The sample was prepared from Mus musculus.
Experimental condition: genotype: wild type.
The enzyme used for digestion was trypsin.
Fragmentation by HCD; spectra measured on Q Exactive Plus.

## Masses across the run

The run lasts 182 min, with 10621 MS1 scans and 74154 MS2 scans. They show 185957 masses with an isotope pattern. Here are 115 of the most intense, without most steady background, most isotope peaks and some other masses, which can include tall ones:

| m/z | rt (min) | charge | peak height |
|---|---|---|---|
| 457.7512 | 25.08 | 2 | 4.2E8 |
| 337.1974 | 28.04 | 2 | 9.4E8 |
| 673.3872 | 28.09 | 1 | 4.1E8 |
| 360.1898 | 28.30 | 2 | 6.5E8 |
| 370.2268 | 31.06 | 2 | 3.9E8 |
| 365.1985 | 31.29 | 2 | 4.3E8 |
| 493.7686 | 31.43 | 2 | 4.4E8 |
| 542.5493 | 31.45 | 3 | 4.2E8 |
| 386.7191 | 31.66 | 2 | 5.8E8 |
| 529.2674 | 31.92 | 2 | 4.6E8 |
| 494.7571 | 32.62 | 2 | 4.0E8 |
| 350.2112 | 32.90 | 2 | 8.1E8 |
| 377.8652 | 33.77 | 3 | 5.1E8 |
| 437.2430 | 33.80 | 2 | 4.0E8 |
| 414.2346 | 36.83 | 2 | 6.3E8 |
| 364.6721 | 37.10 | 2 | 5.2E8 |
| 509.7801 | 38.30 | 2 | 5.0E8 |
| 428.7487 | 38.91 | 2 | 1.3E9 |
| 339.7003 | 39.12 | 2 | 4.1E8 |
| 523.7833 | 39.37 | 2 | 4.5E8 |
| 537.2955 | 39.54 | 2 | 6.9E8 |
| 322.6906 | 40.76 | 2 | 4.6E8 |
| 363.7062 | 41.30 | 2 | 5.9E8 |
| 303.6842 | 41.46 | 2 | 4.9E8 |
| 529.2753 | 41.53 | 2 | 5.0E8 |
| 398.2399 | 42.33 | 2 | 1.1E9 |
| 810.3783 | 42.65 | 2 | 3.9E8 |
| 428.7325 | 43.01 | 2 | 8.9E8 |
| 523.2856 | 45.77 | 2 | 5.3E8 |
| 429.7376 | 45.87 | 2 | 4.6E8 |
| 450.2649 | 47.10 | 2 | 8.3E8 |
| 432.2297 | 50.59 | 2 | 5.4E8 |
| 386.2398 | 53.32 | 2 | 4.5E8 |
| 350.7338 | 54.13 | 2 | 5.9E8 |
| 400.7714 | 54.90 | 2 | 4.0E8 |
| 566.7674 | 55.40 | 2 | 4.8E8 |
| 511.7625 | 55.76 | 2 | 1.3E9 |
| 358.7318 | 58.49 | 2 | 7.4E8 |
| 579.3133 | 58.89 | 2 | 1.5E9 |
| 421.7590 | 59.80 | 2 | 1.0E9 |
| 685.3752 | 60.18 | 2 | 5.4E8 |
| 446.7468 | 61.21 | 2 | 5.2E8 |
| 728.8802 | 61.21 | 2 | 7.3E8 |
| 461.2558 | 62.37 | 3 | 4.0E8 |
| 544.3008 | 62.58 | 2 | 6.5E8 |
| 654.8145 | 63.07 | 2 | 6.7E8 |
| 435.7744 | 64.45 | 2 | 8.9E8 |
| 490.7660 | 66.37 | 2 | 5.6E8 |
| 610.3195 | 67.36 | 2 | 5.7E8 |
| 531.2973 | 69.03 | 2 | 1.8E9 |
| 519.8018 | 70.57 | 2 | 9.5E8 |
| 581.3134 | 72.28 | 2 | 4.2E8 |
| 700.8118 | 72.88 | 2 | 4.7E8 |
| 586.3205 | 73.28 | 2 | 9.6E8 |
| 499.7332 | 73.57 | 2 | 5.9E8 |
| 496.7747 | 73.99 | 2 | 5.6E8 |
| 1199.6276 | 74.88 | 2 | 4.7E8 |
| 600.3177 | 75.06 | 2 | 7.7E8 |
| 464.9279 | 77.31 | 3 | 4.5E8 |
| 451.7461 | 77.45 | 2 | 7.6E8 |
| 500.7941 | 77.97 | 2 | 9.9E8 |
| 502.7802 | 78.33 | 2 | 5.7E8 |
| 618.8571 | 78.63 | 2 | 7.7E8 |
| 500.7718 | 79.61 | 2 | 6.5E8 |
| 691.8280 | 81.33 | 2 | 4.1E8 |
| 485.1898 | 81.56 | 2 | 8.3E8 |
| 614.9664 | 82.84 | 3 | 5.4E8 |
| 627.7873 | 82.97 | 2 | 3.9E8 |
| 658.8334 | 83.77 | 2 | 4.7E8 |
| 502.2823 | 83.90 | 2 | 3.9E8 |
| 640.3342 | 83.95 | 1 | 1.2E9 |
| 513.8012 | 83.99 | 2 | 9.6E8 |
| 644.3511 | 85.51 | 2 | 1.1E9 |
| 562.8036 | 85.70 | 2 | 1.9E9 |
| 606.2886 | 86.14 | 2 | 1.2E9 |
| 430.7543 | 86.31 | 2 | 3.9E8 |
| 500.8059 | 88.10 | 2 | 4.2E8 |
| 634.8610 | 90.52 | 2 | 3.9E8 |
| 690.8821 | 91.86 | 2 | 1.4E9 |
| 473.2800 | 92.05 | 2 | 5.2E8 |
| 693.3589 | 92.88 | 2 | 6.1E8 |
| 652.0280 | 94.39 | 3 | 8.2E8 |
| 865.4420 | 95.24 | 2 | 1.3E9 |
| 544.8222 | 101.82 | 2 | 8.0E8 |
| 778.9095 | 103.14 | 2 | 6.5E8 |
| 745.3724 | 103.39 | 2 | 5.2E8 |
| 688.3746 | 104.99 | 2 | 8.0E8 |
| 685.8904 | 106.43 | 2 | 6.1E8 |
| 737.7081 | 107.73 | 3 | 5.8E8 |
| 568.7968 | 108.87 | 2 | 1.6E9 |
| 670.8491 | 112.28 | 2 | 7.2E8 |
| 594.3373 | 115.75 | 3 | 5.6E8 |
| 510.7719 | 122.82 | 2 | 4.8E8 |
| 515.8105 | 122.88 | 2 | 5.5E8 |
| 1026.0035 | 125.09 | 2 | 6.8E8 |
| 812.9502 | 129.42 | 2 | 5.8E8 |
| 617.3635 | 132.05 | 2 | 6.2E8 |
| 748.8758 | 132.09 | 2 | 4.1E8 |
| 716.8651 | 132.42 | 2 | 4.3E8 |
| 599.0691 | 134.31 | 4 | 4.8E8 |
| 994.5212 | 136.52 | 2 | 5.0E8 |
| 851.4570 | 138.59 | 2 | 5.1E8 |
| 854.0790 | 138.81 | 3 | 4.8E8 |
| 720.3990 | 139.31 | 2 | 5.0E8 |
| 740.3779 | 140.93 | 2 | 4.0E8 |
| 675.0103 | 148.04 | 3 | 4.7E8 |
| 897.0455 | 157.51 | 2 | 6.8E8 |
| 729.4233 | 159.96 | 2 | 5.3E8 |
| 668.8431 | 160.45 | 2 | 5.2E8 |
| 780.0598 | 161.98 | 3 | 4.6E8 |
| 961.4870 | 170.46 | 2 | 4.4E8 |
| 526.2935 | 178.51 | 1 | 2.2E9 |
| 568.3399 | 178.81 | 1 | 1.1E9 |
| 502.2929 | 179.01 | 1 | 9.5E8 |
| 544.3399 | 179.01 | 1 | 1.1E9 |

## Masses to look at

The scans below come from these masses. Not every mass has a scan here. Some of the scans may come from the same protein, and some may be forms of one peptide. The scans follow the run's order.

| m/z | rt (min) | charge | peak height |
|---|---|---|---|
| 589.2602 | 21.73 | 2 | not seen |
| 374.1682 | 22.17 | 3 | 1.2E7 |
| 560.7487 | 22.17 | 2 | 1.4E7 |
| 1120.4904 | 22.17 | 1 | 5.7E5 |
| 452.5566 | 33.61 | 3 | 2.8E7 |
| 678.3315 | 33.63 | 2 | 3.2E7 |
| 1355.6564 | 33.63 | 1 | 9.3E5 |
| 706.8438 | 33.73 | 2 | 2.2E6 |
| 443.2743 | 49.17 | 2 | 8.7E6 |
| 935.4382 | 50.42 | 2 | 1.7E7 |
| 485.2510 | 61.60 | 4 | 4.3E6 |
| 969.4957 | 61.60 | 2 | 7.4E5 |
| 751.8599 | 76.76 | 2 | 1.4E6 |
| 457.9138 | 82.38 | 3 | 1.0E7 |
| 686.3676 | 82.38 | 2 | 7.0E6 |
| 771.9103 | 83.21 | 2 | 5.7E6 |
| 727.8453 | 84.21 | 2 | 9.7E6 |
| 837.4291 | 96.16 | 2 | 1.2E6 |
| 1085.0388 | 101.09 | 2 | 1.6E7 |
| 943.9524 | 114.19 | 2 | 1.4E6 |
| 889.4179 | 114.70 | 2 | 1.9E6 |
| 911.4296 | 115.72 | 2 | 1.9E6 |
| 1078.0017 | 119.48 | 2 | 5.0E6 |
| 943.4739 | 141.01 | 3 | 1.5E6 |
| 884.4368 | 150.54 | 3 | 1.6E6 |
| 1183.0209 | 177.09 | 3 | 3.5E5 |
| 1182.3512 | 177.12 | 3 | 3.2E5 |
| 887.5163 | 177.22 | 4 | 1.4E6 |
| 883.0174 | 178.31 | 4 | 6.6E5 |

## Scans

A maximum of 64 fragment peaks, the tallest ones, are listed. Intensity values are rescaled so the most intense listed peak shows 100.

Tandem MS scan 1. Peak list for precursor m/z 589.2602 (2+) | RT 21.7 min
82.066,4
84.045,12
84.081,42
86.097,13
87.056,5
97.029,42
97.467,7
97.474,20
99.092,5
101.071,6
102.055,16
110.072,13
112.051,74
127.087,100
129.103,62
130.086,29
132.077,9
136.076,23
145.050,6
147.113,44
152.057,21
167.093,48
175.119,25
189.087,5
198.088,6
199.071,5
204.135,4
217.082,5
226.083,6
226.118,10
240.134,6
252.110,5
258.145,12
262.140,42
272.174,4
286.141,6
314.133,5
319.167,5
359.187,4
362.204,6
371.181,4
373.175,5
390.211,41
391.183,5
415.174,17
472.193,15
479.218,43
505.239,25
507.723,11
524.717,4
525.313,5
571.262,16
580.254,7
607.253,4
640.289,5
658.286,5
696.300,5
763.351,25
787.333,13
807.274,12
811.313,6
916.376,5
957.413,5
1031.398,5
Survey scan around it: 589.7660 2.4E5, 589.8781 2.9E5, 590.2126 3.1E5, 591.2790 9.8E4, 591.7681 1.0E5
Fragment assignments:
147.11: y1 +K
262.14: y2 +D
391.18: y3 +E
607.25: y5 +SE
763.35: y7 +GV
957.41: y8 +H[+57.0215]
479.22: y8^2+
507.72: y9^2+ +G
415.17: b3 +YGH[+57.0215]
472.19: b4 +G
571.26: b5 +V
658.29: b6 +S
787.33: b7 +E
916.38: b8 +E
1031.40: b9 +D
129.10: y1-H2O
130.09: y1-NH3
373.18: y3-H2O
640.29: b6-H2O
580.25: precursor-H2O^2+
84.05: E-H2O immonium
84.08: K-NH3 immonium
102.06: E immonium
110.07: H immonium
136.08: Y immonium
Candidates:
1. YGH[+57.0215]GVSEEDK, moderate, 70%
2. none of these, very weak, 30%

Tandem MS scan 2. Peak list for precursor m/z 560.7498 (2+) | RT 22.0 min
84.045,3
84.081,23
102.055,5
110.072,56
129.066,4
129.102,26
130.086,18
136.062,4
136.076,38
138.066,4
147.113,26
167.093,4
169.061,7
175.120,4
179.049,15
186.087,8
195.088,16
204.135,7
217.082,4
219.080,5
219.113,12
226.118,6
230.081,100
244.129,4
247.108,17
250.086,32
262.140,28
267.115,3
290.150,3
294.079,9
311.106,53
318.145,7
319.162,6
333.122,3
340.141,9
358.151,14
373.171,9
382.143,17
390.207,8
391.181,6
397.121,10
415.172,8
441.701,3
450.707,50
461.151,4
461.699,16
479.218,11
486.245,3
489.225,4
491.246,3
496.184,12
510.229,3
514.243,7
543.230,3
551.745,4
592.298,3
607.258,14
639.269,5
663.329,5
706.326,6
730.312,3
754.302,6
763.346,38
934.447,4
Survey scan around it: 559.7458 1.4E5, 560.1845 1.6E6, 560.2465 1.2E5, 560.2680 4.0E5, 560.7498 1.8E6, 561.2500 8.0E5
Fragment assignments:
147.11: y1 +K
262.14: y2 +D
391.18: y3 +E
607.26: y5 +SE
706.33: y6 +V
763.35: y7 +G
450.71: y8^2+ +H
479.22: y9^2+ +G
358.15: b3 +YGH
415.17: b4 +G
514.24: b5 +V
730.31: b7 +SE
129.10: y1-H2O
130.09: y1-NH3
244.13: y2-H2O
373.17: y3-H2O
441.70: y8-H2O^2+
340.14: b3-H2O
486.25: a5
551.75: precursor-H2O^2+
167.09: internal-GH-CO
195.09: internal-GH
217.08: internal-SE
461.15: internal-SEED
84.05: E-H2O immonium
84.08: K-NH3 immonium
102.06: E immonium
110.07: H immonium
136.08: Y immonium
Candidates:
1. YGHGVSEEDK, very strong, 99%

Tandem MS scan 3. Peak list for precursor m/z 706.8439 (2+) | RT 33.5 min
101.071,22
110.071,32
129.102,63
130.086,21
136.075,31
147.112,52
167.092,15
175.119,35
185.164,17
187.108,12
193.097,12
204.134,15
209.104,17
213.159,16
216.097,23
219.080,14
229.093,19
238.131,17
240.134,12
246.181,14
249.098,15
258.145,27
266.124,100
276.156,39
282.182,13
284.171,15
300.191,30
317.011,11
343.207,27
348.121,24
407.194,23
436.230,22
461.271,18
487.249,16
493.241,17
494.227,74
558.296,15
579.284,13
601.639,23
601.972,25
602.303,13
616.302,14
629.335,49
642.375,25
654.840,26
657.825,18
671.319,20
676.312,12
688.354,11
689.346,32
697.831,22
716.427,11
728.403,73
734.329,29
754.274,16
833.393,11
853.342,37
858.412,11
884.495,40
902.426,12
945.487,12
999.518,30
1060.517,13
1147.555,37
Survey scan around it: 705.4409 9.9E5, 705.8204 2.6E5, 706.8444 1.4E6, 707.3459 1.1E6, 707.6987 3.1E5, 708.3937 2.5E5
Fragment assignments:
147.11: y1 +K
246.18: y2 +V
461.27: y4 +SQ
716.43: y7 +GVV
945.49: y10 +GGD
1060.52: y11 +D
1147.56: y12 +S
671.32: y13^2+ +H[+57.0215]
266.12: b2 +AH[+57.0215]
754.27: b8
853.34: b9 +V
129.10: y1-H2O
130.09: y1-NH3
642.38: y6-NH3
436.23: y9-NH3^2+
238.13: a2
697.83: precursor-H2O^2+
101.07: Q immonium
110.07: H immonium
Candidates:
1. AH[+57.0215]SDGGDGVVSQVK, moderate, 70%
2. none of these, very weak, 30%

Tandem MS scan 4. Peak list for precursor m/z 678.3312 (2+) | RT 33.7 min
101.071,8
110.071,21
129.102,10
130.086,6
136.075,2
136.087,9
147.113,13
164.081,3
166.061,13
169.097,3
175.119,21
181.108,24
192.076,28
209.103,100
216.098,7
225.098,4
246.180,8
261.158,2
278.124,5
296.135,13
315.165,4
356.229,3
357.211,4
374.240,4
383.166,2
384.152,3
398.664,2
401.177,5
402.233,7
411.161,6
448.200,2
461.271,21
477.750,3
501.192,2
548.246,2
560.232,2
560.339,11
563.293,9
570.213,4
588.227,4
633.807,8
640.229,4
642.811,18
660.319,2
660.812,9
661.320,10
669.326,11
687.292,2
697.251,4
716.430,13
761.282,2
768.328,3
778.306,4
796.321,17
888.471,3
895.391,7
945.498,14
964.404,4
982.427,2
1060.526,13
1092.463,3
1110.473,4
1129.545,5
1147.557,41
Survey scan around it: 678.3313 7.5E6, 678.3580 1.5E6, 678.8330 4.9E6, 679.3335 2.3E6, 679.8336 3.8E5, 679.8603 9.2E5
Fragment assignments:
147.11: y1 +K
246.18: y2 +V
374.24: y3 +Q
461.27: y4 +S
560.34: y5 +V
716.43: y7 +GV
888.47: y9 +GD
945.50: y10 +G
1060.53: y11 +D
1147.56: y12 +S
642.81: y13^2+ +H
209.10: b2 +AH
296.14: b3 +S
411.16: b4 +D
640.23: b7 +GGD
697.25: b8 +G
796.32: b9 +V
398.66: b9^2+
895.39: b10 +V
448.20: b10^2+
982.43: b11 +S
1110.47: b12 +Q
129.10: y1-H2O
130.09: y1-NH3
356.23: y3-H2O
357.21: y3-NH3
1129.55: y12-H2O
633.81: y13-H2O^2+
278.12: b3-H2O
778.31: b9-H2O
964.40: b11-H2O
1092.46: b12-H2O
181.11: a2
383.17: a4
768.33: a9
669.33: precursor-H2O^2+
216.10: internal-SQ
225.10: internal-HS
315.17: internal-VSQ
101.07: Q immonium
110.07: H immonium
Candidates:
1. AHSDGGDGVVSQVK, very strong, 99%

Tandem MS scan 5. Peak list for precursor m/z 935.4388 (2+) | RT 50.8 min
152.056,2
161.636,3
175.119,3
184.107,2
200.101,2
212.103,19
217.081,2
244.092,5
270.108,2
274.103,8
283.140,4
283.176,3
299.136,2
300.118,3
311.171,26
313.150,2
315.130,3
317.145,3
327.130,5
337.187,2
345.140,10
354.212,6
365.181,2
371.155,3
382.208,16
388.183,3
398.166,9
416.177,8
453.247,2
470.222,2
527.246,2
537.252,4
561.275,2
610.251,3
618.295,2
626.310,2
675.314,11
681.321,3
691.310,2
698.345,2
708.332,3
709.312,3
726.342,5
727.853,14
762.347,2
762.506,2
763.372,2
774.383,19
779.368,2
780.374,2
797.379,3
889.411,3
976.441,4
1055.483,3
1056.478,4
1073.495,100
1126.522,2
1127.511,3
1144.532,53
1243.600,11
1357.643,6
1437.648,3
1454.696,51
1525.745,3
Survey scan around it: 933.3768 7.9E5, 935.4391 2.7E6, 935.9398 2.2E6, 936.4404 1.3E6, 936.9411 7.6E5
Fragment assignments:
175.12: y1 +R
561.28: y6
618.30: y7 +G
675.31: y8 +G
774.38: y9 +V
889.41: y10 +D
976.44: y11 +S
1073.50: y12 +P
537.25: y12^2+
1144.53: y13 +A
1243.60: y14 +V
1357.64: y15 +N
1454.70: y16 +P
727.85: y16^2+
1525.75: y17 +A
763.37: y17^2+
217.08: b2 +TD
274.10: b3 +G
345.14: b4 +A
416.18: b5 +A
726.34: b8 +PNV
797.38: b9 +A
1055.48: y12-H2O
1056.48: y12-NH3
1126.52: y13-H2O
1127.51: y13-NH3
327.13: b4-H2O
398.17: b5-H2O
610.25: b7-NH3
708.33: b8-H2O
709.31: b8-NH3
779.37: b9-H2O
317.15: a4
388.18: a5
698.35: a8
184.11: internal-PN-CO
200.10: internal-GAA
212.10: internal-PN
244.09: internal-DGA
283.14: internal-APN
300.12: internal-PSD
311.17: internal-PNV
315.13: internal-DGAA
371.16: internal-APSD
382.21: internal-APNV
Candidates:
1. TDGAAPNVAPSDVGGGGGTNR, very strong, 99%

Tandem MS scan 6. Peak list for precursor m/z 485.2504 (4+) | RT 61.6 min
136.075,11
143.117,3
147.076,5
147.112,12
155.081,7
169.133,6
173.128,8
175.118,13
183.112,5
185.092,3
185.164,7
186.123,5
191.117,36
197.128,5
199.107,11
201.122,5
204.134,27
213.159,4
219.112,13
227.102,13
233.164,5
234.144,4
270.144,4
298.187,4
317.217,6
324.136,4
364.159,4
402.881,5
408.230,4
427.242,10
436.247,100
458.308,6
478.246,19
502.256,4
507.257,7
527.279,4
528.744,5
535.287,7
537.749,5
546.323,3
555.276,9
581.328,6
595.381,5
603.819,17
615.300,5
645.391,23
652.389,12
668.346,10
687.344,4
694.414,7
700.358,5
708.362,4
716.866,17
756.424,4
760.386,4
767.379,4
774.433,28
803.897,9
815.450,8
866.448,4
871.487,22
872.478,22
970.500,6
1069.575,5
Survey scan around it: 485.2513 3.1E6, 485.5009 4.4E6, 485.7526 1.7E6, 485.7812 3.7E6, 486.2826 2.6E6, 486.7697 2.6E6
Fragment assignments:
147.11: y1 +K
204.13: y2 +G
700.36: y7
970.50: y9 +NR
1069.58: y10 +V
535.29: y10^2+
603.82: y11^2+ +H
402.88: y11^3+
716.87: y13^2+ +PE
478.25: y13^3+
760.39: y14^2+ +S
507.26: y14^3+
803.90: y15^2+ +S
219.11: b2 +AF
668.35: b12^2+
186.12: y2-H2O
191.12: a2
364.16: internal-PEH
Candidates:
1. AFLSSPEHVNRPINGN[+0.9840]GK, moderate, 75%
2. AFLSSPEHVNRPIN[+0.9840]GNGK, very weak, 20%

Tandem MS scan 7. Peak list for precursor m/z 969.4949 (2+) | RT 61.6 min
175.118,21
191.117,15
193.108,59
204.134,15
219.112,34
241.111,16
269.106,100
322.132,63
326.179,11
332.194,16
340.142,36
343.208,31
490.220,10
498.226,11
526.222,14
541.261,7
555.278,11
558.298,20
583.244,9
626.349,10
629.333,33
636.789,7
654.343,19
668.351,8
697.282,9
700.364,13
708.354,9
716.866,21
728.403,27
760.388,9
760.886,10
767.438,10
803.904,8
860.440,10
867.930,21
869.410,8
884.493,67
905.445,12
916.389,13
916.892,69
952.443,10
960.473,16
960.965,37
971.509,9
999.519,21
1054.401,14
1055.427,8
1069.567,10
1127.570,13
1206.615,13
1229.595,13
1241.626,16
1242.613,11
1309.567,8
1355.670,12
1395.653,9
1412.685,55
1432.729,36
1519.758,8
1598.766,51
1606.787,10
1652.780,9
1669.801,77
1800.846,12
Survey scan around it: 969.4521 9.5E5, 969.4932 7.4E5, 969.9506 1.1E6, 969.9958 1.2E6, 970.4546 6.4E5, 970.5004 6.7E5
Fragment assignments:
204.13: y2 +GK
490.22: y5 +NGN[+0.9840]
700.36: y7 +PI
1069.57: y10 +VNR
1206.62: y11 +H
1432.73: y13 +PE
716.87: y13^2+
1519.76: y14 +S
760.39: y14^2+
1606.79: y15 +S
803.90: y15^2+
860.44: y16^2+ +L
219.11: b2 +AF
332.19: b3 +L
869.41: b8
668.35: b12^2+
867.93: b16^2+
708.35: y13-NH3^2+
191.12: a2
960.47: precursor-H2O^2+
960.97: precursor-NH3^2+
760.89: y14^2+ isotope
Candidates:
1. AFLSSPEHVNRPINGN[+0.9840]GK, weak, 60%
2. AFLSSPEHVNRPIN[+0.9840]GNGK, very weak, 30%

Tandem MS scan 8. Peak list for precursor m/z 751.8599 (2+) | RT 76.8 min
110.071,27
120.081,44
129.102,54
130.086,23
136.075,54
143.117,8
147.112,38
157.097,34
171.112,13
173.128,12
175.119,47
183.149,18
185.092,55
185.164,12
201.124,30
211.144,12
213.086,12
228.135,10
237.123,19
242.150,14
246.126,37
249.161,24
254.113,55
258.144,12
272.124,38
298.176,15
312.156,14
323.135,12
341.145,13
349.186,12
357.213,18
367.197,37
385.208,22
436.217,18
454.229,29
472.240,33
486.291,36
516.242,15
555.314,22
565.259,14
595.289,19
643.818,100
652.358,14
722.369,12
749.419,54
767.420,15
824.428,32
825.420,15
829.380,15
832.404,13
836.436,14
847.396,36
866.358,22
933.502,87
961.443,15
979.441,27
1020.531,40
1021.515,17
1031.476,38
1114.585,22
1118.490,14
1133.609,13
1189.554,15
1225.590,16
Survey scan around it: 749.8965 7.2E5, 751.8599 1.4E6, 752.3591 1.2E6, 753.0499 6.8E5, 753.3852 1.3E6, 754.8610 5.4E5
Fragment assignments:
147.11: y1 +K
565.26: y5
866.36: y8 +EGN[+0.9840]
979.44: y9 +I
1189.55: y11 +PI
595.29: y11^2+
643.82: y12^2+ +P
129.10: y1-H2O
130.09: y1-NH3
201.12: y2-NH3
961.44: y9-H2O
Candidates:
1. TDPPIIEGN[+0.9840]MESAK, moderate, 70%
2. none of these, very weak, 30%

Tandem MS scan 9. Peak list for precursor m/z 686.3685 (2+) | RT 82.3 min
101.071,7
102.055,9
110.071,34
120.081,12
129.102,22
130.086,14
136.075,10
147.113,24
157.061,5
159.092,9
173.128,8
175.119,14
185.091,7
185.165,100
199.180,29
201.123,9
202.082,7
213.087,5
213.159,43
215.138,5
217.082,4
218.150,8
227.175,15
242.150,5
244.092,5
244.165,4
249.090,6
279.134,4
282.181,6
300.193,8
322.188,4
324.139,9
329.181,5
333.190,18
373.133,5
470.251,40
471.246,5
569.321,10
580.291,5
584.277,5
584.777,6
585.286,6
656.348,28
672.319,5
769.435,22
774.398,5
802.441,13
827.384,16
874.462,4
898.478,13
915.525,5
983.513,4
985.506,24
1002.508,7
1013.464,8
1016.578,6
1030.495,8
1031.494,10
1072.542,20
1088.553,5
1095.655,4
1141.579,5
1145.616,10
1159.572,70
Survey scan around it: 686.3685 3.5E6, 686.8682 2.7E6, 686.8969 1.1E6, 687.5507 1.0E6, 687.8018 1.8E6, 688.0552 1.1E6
Fragment assignments:
147.11: y1 +K
333.19: y2 +W
470.25: y3 +H
569.32: y4 +V
656.35: y5 +S
769.44: y6 +I
898.48: y7 +E
985.51: y8 +S
1072.54: y9 +S
1159.57: y10 +S
580.29: y10^2+
213.16: b2 +VL
300.19: b3 +S
129.10: y1-H2O
130.09: y1-NH3
282.18: b3-H2O
585.29: b6-H2O
185.17: a2
173.13: internal-LS-CO
201.12: internal-LS
217.08: internal-SE
102.06: E immonium
110.07: H immonium
159.09: W immonium
Candidates:
1. VLSSSEISVHWK, very strong, 99%

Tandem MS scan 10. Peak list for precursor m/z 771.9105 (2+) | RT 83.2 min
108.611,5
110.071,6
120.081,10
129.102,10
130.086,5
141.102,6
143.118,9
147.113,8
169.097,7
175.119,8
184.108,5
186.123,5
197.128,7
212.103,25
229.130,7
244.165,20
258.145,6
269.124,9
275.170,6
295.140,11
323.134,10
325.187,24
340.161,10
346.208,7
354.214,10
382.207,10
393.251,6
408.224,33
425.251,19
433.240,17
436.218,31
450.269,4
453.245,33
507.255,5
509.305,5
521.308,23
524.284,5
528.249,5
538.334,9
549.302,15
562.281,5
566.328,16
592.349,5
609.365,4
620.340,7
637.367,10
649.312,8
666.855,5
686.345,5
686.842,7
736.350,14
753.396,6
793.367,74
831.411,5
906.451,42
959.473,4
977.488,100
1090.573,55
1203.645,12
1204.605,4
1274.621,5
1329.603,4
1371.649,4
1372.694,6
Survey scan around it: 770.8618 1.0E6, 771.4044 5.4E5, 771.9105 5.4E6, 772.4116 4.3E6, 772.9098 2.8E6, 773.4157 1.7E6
Fragment assignments:
147.11: y1 +K
275.17: y2 +Q
346.21: y3 +A
433.24: y4 +S
562.28: y5 +E
649.31: y6 +S
736.35: y7 +S
793.37: y8 +G
906.45: y9 +I
977.49: y10 +A
1090.57: y11 +I
340.16: b4
453.25: b5 +L
566.33: b6 +I
637.37: b7 +A
129.10: y1-H2O
130.09: y1-NH3
258.15: y2-NH3
959.47: y10-H2O
323.13: b4-NH3
436.22: b5-NH3
549.30: b6-NH3
620.34: b7-NH3
425.25: a5
538.33: a6
184.11: internal-PN-CO
212.10: internal-PN
269.12: internal-GPN
325.19: internal-PNL
382.21: internal-GPNL
509.31: internal-PNLIA
Candidates:
1. AGPNLIAIGSSESAQK, very strong, 99%

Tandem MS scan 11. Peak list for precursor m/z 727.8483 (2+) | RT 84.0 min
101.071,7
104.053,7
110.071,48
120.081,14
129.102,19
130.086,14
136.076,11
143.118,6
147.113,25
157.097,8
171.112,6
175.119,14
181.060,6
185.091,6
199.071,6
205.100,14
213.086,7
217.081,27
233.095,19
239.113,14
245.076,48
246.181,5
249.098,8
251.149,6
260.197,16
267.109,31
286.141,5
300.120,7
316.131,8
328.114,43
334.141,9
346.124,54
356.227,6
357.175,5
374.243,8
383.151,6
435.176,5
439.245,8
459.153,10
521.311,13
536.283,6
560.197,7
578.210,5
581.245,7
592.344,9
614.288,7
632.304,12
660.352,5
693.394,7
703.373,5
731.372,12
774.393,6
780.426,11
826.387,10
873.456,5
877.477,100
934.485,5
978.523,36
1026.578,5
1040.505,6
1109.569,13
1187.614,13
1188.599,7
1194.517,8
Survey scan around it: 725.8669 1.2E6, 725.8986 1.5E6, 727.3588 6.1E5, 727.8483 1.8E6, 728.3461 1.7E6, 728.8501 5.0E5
Fragment assignments:
147.11: y1 +K
246.18: y2 +V
374.24: y3 +Q
521.31: y4 +F
592.34: y5 +A
693.39: y6 +T
780.43: y7 +S
877.48: y8 +P
439.25: y8^2+
978.52: y9 +T
1109.57: y10 +M
245.08: b2 +DE
346.12: b3 +T
578.21: b5 +MT
129.10: y1-H2O
130.09: y1-NH3
356.23: y3-H2O
328.11: b3-H2O
459.15: b4-H2O
560.20: b5-H2O
217.08: a2
157.10: internal-PS-CO
185.09: internal-PS
205.10: internal-TM-CO
233.10: internal-TM
286.14: internal-TPS
316.13: internal-TMT-H2O
334.14: internal-TMT
357.18: internal-PSTA
632.30: internal-PSTAFQ
101.07: Q immonium
104.05: M immonium
120.08: F immonium
Candidates:
1. DETMTPSTAFQVK, very strong, 99%

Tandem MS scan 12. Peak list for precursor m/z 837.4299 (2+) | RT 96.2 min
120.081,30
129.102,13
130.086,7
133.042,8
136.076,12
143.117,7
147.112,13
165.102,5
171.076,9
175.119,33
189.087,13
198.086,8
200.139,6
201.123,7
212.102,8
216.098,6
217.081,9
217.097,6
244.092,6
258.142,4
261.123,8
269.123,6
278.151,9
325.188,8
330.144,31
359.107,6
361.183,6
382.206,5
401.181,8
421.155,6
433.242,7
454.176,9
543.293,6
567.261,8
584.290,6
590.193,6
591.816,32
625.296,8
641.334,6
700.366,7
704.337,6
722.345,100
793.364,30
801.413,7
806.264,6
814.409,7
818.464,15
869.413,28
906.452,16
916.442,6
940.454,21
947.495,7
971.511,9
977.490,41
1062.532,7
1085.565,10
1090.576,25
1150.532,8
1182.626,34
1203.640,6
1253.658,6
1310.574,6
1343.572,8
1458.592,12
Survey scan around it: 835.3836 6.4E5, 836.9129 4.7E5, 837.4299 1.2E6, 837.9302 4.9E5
Against scan 10, this peptide measures about 131.04 Da heavier. The peaks in common include scan 10's y1, y4, y8, y9, y10 and y11. Shifted by that mass: scan 10's b5 to 584.29 (b6 here).
Fragment assignments:
147.11: y1 +K
433.24: y4 +SAQ
793.36: y8
906.45: y9 +I
977.49: y10 +A
1090.58: y11 +I
1203.64: y12 +L
584.29: b6
129.10: y1-H2O
130.09: y1-NH3
258.14: y2-NH3
454.18: b5-NH3
567.26: b6-NH3
269.12: internal-GPN
325.19: internal-PNL
382.21: internal-GPNL
Candidates:
1. MAGPNLIAIGSSESAQK, strong, 90%

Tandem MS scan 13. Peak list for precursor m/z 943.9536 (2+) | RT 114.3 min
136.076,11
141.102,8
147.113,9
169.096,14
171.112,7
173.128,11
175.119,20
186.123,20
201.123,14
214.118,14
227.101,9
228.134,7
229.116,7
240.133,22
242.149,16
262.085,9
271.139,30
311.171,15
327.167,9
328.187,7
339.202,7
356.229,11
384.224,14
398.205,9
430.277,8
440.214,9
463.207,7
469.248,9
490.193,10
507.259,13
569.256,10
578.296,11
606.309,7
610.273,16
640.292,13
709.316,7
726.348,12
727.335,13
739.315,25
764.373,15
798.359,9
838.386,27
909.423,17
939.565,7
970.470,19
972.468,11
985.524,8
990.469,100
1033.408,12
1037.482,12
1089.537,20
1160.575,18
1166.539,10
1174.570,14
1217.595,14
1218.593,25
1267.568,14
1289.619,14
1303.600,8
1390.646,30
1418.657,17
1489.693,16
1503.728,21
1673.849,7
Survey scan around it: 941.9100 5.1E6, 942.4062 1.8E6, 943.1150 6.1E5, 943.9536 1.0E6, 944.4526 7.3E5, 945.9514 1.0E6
Fragment assignments:
147.11: y1 +K
507.26: y4 +SC[+57.0215]L
578.30: y5 +A
764.37: y6 +W
990.47: y8 +PE
1089.54: y9 +V
1160.58: y10 +A
1289.62: y11 +E
1418.66: y12 +E
1489.69: y13 +A
327.17: b4
398.21: b5 +A
798.36: b9
972.47: y8-H2O
709.32: b8-H2O
228.13: a3
214.12: internal-AAA
240.13: internal-PAA
311.17: internal-PAAA
440.21: internal-PAAAE
569.26: internal-PAAAEE
Candidates:
1. ASPAAAEEAVPEWASC[+57.0215]LK, very strong, 99%

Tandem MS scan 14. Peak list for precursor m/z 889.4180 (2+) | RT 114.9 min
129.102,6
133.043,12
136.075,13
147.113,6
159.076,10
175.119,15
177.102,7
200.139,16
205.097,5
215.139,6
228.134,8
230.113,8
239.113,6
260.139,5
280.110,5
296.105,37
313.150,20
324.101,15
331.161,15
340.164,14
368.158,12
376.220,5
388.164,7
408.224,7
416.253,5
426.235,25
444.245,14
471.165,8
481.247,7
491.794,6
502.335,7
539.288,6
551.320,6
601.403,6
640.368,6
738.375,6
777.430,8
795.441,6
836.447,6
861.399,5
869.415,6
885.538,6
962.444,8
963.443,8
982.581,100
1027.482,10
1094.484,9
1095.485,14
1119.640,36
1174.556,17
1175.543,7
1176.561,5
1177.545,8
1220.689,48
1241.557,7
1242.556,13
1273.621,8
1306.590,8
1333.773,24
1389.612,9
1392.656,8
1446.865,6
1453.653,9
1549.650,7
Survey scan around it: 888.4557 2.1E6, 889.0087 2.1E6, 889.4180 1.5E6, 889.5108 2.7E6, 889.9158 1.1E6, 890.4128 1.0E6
Fragment assignments:
147.11: y1 +K
376.22: y4 +GTA
539.29: y5 +Y
738.38: y8 +GAA
869.42: y9 +M
1027.48: y11 +SA
1174.56: y12 +F
1273.62: y13 +V
129.10: y1-H2O
200.14: y2-H2O
136.08: Y immonium
Candidates:
1. GASSAMVFSAMGAAYGTAK, strong, 90%

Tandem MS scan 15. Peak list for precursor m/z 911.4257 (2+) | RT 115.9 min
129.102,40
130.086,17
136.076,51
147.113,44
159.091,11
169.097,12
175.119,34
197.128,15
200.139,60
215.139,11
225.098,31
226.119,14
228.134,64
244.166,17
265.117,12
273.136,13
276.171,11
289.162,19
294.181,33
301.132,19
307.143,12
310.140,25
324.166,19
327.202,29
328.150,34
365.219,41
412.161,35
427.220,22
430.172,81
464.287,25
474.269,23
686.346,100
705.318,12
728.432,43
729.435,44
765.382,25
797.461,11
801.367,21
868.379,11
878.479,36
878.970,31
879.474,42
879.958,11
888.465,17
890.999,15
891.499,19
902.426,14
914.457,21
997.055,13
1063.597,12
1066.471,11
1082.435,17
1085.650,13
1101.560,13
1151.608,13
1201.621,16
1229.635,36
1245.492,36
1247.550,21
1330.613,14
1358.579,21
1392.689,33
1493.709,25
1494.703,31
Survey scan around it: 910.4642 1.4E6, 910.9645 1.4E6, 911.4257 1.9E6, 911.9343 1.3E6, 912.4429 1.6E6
Fragment assignments:
147.11: y1 +K
294.18: y2 +F
365.22: y3 +A
464.29: y4 +V
797.46: y7 +GYI
1229.64: y11
1392.69: y12 +Y
765.38: y13^2+ +H
430.17: b3 +EYH
1082.44: b9
1245.49: b10 +Y
1358.58: b11 +I
129.10: y1-H2O
130.09: y1-NH3
276.17: y2-H2O
412.16: b3-H2O
265.12: a2
902.43: precursor-H2O^2+
136.08: Y immonium
Candidates:
1. EYHYGNNFGYIVAFK, strong, 90%

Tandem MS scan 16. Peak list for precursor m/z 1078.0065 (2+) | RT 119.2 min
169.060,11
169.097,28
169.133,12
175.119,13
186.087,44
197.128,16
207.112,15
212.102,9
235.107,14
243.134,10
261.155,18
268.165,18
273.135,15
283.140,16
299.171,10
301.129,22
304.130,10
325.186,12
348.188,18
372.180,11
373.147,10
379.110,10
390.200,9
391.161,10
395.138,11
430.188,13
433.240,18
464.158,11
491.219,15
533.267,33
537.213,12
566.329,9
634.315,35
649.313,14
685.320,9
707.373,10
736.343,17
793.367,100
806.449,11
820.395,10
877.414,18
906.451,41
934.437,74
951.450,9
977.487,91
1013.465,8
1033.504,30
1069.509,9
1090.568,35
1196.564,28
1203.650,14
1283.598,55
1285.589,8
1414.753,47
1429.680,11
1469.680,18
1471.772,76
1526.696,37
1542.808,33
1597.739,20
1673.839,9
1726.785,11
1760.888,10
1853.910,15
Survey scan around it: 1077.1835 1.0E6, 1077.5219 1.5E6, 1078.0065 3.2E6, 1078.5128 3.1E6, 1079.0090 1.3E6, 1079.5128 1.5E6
Compared with scan 12, this peptide measures about 481.15 Da heavier. Shared peaks include that scan's y4, y8, y9, y10, y11 and y12.
Fragment assignments:
433.24: y4
649.31: y6 +SE
736.34: y7 +S
793.37: y8 +G
906.45: y9 +I
977.49: y10 +A
1090.57: y11 +I
1203.65: y12 +L
1414.75: y14 +PN
1471.77: y15 +G
1542.81: y16 +A
1673.84: y17 +M
1760.89: y18 +S
235.11: b2 +SF
395.14: b3 +C[+57.0215]
464.16: b4-H2O
207.11: a2
212.10: internal-PN
325.19: internal-PNL
379.11: internal-C[+57.0215]SM
Candidates:
1. SFC[+57.0215]SMAGPNLIAIGSSESAQK, strong, 90%
Apparently also in the isolation window: GQIEEAGWSYVGGWTGQGGSK, 2+, precursor 1077.50. Ions: b2 186.09, b3 299.17, y4 348.19, y6 533.27, y7 634.32, y8 820.40, y9 877.41, y10 934.44, y11 1033.50, y12 1196.56, y13 1283.60, y14 1469.68, y15 1526.70, y16 1597.74, y17 1726.79

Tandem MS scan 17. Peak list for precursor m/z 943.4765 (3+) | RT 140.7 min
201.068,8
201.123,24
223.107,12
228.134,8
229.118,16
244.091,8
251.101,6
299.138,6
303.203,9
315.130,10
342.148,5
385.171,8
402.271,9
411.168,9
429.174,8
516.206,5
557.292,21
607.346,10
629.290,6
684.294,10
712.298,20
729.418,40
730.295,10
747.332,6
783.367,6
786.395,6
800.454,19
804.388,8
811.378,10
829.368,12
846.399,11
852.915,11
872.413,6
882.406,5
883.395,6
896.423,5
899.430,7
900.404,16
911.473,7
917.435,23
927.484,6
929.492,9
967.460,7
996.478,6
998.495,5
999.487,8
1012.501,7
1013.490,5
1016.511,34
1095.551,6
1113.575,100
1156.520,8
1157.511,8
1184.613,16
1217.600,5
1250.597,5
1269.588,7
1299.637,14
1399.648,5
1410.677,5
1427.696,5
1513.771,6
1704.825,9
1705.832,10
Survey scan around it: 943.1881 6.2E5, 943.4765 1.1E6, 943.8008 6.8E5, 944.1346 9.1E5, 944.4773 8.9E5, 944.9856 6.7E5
Fragment assignments: none
Candidates: unassigned

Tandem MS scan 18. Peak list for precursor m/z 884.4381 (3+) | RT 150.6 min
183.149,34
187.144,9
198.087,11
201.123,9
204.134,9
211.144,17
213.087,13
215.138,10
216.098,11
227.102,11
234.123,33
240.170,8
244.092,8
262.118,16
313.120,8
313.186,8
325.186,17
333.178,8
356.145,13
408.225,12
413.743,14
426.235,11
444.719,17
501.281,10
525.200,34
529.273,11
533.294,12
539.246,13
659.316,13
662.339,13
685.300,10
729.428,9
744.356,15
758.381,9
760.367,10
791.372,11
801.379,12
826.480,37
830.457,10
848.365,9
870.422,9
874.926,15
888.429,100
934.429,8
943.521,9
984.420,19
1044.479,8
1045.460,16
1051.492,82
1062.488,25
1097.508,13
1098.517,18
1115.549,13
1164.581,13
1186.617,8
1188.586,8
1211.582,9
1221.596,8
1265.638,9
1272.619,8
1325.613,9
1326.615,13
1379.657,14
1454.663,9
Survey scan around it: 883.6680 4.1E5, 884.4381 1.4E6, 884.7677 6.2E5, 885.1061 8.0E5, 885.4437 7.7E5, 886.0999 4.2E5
Fragment assignments:
204.13: y2 +GK
333.18: y3 +E
533.29: y5 +SL
662.34: y6 +E
791.37: y7 +E
888.43: y8 +P
444.72: y8^2+
1051.49: y9 +Y
1164.58: y10 +I
1265.64: y11 +T
1379.66: y12 +N
262.12: b2 +[+57.0215]-GF
529.27: b5 +GPI
934.43: b8 +FEE
1062.49: b9 +Q
1272.62: b11 +PI
870.42: y8-H2O
1044.48: b9-H2O
1045.46: b9-NH3
234.12: a2
501.28: a5
183.15: internal-PI-CO
187.14: internal-TI-CO
198.09: internal-NT-H2O
201.12: internal-SL
211.14: internal-PI
215.14: internal-TI
216.10: internal-NT
227.10: internal-PE
325.19: internal-PIN
356.15: internal-PEE
426.24: internal-PINT
685.30: internal-PEESLE
744.36: internal-PIFEEQ
Candidates:
1. [+57.0215]-GFGPIFEEQPINTIYPEESLEGK, weak, 50%
2. none of these, weak, 50%

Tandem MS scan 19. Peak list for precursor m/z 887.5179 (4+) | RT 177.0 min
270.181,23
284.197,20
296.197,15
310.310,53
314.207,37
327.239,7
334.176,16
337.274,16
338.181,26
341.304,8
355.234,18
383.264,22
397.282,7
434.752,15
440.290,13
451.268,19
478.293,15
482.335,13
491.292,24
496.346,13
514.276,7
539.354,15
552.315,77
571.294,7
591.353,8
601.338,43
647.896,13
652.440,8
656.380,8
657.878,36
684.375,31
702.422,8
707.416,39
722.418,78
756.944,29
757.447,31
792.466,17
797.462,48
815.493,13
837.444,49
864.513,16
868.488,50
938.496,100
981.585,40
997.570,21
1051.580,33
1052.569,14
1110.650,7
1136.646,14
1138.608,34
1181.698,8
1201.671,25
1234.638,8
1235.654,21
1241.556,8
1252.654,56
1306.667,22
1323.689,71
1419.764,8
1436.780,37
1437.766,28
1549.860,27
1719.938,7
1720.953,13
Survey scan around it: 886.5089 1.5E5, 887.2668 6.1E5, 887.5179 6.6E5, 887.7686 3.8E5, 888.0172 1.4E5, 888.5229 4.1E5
Fragment assignments:
338.18: y2 +YR
451.27: y3 +L
552.32: y4 +T
722.42: y6 +GI
837.44: y7 +D
938.50: y8 +T
1051.58: y9 +L
1138.61: y10 +S
1252.65: y11 +N
1323.69: y12 +A
1436.78: y13 +I
1549.86: y14 +L
314.21: b3 +SII
997.57: b10
1110.65: b11 +I
1181.70: b12 +A
1234.64: y11-H2O
1306.67: y12-NH3
1419.76: y13-NH3
296.20: b3-H2O
270.18: internal-GLV
284.20: internal-GII
334.18: internal-IYG
355.23: internal-AGII
383.26: internal-LVVA
397.28: internal-AVLI
571.29: internal-PVVM[+15.9949]AG
Candidates:
1. SIIPVVM[+15.9949]AGIIAIYGLVVAVLIANSLTDGITLYR isolated at M+2, very strong, 99%

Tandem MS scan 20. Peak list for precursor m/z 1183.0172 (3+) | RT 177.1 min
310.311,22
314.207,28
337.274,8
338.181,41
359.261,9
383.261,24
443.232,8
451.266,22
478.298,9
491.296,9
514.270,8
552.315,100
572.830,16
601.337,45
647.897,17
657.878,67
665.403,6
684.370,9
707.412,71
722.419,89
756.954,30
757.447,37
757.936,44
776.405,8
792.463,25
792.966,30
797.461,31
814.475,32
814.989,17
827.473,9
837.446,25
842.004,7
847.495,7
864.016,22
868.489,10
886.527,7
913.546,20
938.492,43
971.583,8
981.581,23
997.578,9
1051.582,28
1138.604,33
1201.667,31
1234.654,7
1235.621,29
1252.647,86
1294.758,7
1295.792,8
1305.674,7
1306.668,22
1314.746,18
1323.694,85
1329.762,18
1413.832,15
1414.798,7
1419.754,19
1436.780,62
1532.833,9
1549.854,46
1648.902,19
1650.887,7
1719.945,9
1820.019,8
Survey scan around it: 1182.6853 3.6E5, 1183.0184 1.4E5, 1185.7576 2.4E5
Fragment assignments:
338.18: y2 +YR
451.27: y3 +L
552.32: y4 +T
665.40: y5 +I
722.42: y6 +G
837.45: y7 +D
938.49: y8 +T
1051.58: y9 +L
1138.60: y10 +S
1252.65: y11 +N
1323.69: y12 +A
1436.78: y13 +I
1549.85: y14 +L
1648.90: y15 +V
1719.95: y16 +A
314.21: b3 +SII
827.47: b8
997.58: b10 +GI
1294.76: b13 +IAI
1234.65: y11-H2O
1235.62: y11-NH3
1305.67: y12-H2O
1306.67: y12-NH3
1419.75: y13-NH3
1532.83: y14-NH3
443.23: internal-PVVM[+15.9949]
514.27: internal-PVVM[+15.9949]A
Candidates:
1. SIIPVVM[+15.9949]AGIIAIYGLVVAVLIANSLTDGITLYR isolated at M+2, very strong, 99%

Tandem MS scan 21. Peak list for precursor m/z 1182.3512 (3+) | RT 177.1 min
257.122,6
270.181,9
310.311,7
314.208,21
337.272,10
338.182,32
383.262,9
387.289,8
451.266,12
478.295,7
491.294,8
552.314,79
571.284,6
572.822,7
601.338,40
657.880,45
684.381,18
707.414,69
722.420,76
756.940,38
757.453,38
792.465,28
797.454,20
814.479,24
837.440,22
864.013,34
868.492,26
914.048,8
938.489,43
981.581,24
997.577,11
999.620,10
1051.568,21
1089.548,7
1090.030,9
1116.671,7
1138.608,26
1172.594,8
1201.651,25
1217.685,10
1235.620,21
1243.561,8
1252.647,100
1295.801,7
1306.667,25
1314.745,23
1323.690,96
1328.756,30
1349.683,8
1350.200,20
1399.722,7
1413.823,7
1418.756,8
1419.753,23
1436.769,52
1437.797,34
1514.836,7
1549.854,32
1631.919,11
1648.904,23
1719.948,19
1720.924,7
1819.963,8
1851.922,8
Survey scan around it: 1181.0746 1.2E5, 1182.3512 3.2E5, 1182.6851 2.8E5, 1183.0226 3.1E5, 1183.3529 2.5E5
Fragment assignments:
338.18: y2 +YR
451.27: y3 +L
552.31: y4 +T
722.42: y6 +GI
837.44: y7 +D
938.49: y8 +T
1051.57: y9 +L
1138.61: y10 +S
1252.65: y11 +N
1323.69: y12 +A
1436.77: y13 +I
1549.85: y14 +L
1648.90: y15 +V
1719.95: y16 +A
314.21: b3 +SII
997.58: b10
1514.84: b15
1235.62: y11-NH3
1306.67: y12-NH3
1418.76: y13-H2O
1419.75: y13-NH3
1631.92: y15-NH3
270.18: internal-GLV
383.26: internal-LVVA
Candidates:
1. SIIPVVM[+15.9949]AGIIAIYGLVVAVLIANSLTDGITLYR, very strong, 99%

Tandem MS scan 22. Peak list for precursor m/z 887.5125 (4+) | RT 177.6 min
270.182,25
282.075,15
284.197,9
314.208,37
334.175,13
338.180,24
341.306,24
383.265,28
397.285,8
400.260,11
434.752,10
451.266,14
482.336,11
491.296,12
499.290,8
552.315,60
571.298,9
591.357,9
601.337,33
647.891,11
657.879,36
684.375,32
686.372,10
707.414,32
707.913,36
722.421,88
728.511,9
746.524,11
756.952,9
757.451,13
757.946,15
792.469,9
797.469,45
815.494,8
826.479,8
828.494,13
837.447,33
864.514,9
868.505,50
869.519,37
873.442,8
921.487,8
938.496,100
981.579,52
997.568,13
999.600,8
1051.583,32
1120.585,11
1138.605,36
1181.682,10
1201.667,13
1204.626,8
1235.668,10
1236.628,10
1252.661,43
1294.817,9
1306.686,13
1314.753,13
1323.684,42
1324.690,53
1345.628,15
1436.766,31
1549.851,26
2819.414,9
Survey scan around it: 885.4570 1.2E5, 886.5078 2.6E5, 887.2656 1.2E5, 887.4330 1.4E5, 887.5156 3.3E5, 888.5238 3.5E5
Fragment assignments:
338.18: y2 +YR
451.27: y3 +L
552.32: y4 +T
722.42: y6 +GI
837.45: y7 +D
938.50: y8 +T
1051.58: y9 +L
1138.61: y10 +S
1252.66: y11 +N
1323.68: y12 +A
1436.77: y13 +I
1549.85: y14 +L
314.21: b3 +SII
997.57: b10
1181.68: b12 +IA
1120.59: y10-H2O
1306.69: y12-NH3
270.18: internal-GLV
284.20: internal-GII
334.18: internal-IYG
383.27: internal-LVVA
1324.69: y12 isotope
Candidates:
1. SIIPVVM[+15.9949]AGIIAIYGLVVAVLIANSLTDGITLYR isolated at M+2, strong, 90%

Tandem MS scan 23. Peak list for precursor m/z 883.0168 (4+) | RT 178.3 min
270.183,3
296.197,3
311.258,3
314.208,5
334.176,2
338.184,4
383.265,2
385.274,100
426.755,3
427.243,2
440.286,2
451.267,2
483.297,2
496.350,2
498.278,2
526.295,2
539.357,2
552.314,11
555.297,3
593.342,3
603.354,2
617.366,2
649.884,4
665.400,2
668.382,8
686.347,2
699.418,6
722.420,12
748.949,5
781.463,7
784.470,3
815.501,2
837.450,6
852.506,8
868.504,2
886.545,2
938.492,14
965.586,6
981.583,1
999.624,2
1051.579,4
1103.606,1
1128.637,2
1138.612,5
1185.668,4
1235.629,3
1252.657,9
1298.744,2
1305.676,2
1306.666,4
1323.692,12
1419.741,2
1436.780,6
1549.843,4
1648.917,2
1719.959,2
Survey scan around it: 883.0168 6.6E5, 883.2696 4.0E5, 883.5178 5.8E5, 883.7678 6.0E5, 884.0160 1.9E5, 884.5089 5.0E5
Against scan 21, the neutral mass is about 15.99 Da lighter. Recurring here: that scan's y9, y10, y11, y12, y13, y14, y15 and y16. Moved by the same mass: scan 21's b10 to 981.58.
Fragment assignments:
338.18: y2 +YR
451.27: y3 +L
552.31: y4 +T
665.40: y5 +I
722.42: y6 +G
837.45: y7 +D
938.49: y8 +T
1051.58: y9 +L
526.30: y9^2+
1138.61: y10 +S
1252.66: y11 +N
1323.69: y12 +A
1436.78: y13 +I
1549.84: y14 +L
1648.92: y15 +V
1719.96: y16 +A
314.21: b3 +SII
868.50: b9
981.58: b10 +I
1235.63: y11-NH3
1305.68: y12-H2O
1306.67: y12-NH3
1419.74: y13-NH3
296.20: b3-H2O
270.18: internal-GLV
334.18: internal-IYG
383.27: internal-LVVA
498.28: internal-PVVMA
555.30: internal-PVVMAG
Candidates:
1. SIIPVVMAGIIAIYGLVVAVLIANSLTDGITLYR, very strong, 99%

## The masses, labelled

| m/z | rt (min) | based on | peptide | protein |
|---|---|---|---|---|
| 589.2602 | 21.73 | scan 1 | YGH[+57.0215]GVSEEDK (uncertain) | Cntn1, if the peptide is right |
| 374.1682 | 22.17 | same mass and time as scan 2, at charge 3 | YGHGVSEEDK | Cntn1 |
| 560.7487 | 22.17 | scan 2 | YGHGVSEEDK | Cntn1 |
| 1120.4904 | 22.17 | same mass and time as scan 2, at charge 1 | YGHGVSEEDK | Cntn1 |
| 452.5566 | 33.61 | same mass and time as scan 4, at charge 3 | AHSDGGDGVVSQVK | Cntn1 |
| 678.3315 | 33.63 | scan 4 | AHSDGGDGVVSQVK | Cntn1 |
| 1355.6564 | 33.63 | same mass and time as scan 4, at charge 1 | AHSDGGDGVVSQVK | Cntn1 |
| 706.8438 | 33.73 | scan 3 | AH[+57.0215]SDGGDGVVSQVK (uncertain) | Cntn1, if the peptide is right |
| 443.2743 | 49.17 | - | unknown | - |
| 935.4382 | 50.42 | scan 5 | TDGAAPNVAPSDVGGGGGTNR | Cntn1 |
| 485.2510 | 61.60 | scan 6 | AFLSSPEHVNRPINGN[+0.9840]GK (site uncertain) | Gstp1 (or a close relative) |
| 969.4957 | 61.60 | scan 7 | AFLSSPEHVNRPINGN[+0.9840]GK (site uncertain) | Gstp1 (or a close relative) |
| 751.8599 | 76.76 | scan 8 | TDPPIIEGN[+0.9840]MESAK (uncertain) | Cntn1, if the peptide is right |
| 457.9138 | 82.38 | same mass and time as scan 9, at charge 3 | VLSSSEISVHWK | Cntn1 |
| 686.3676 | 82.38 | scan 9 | VLSSSEISVHWK | Cntn1 |
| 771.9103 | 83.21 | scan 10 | AGPNLIAIGSSESAQK | Ddah1 |
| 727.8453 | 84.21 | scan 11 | DETMTPSTAFQVK | Cntn1 |
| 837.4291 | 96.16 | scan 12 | MAGPNLIAIGSSESAQK | Ddah1 |
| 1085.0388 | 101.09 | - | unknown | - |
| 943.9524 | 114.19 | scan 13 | ASPAAAEEAVPEWASC[+57.0215]LK | Synpo |
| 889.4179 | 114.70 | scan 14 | GASSAMVFSAMGAAYGTAK | Atp6v0c |
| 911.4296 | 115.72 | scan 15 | EYHYGNNFGYIVAFK | Cntn1 |
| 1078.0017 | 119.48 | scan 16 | SFC[+57.0215]SMAGPNLIAIGSSESAQK | Ddah1 |
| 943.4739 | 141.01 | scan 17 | unknown | - |
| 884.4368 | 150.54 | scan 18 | [+57.0215]-GFGPIFEEQPINTIYPEESLEGK (uncertain) | Cntn1, if the peptide is right |
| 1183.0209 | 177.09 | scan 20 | SIIPVVM[+15.9949]AGIIAIYGLVVAVLIANSLTDGITLYR isolated at M+2 | Atp6v0c |
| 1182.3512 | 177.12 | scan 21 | SIIPVVM[+15.9949]AGIIAIYGLVVAVLIANSLTDGITLYR | Atp6v0c |
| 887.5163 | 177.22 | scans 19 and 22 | SIIPVVM[+15.9949]AGIIAIYGLVVAVLIANSLTDGITLYR isolated at M+2 | Atp6v0c |
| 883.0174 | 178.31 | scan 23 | SIIPVVMAGIIAIYGLVVAVLIANSLTDGITLYR | Atp6v0c |

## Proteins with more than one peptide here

- Scans 2, 4, 5, 9, 11 and 15: 6 peptides of Contactin-1 (Cntn1, P12960). These scans cover residues 28-37, 703-723, 735-749, 773-785, 821-832 and 980-993 of its 1020 residues. Scans 1, 3, 8 and 18 may belong here too.
- Scans 10, 12 and 16: 3 peptides of N(G),N(G)-dimethylarginine dimethylaminohydrolase 1 (Ddah1, Q9CWS0). These scans cover residues 176-196 of its 285 residues.
- Scans 14, 19, 20, 21, 22 and 23: 2 peptides of V-type proton ATPase 16 kDa proteolipid subunit c (Atp6v0c, P63082). These scans cover residues 18-36 and 55-88 of its 155 residues.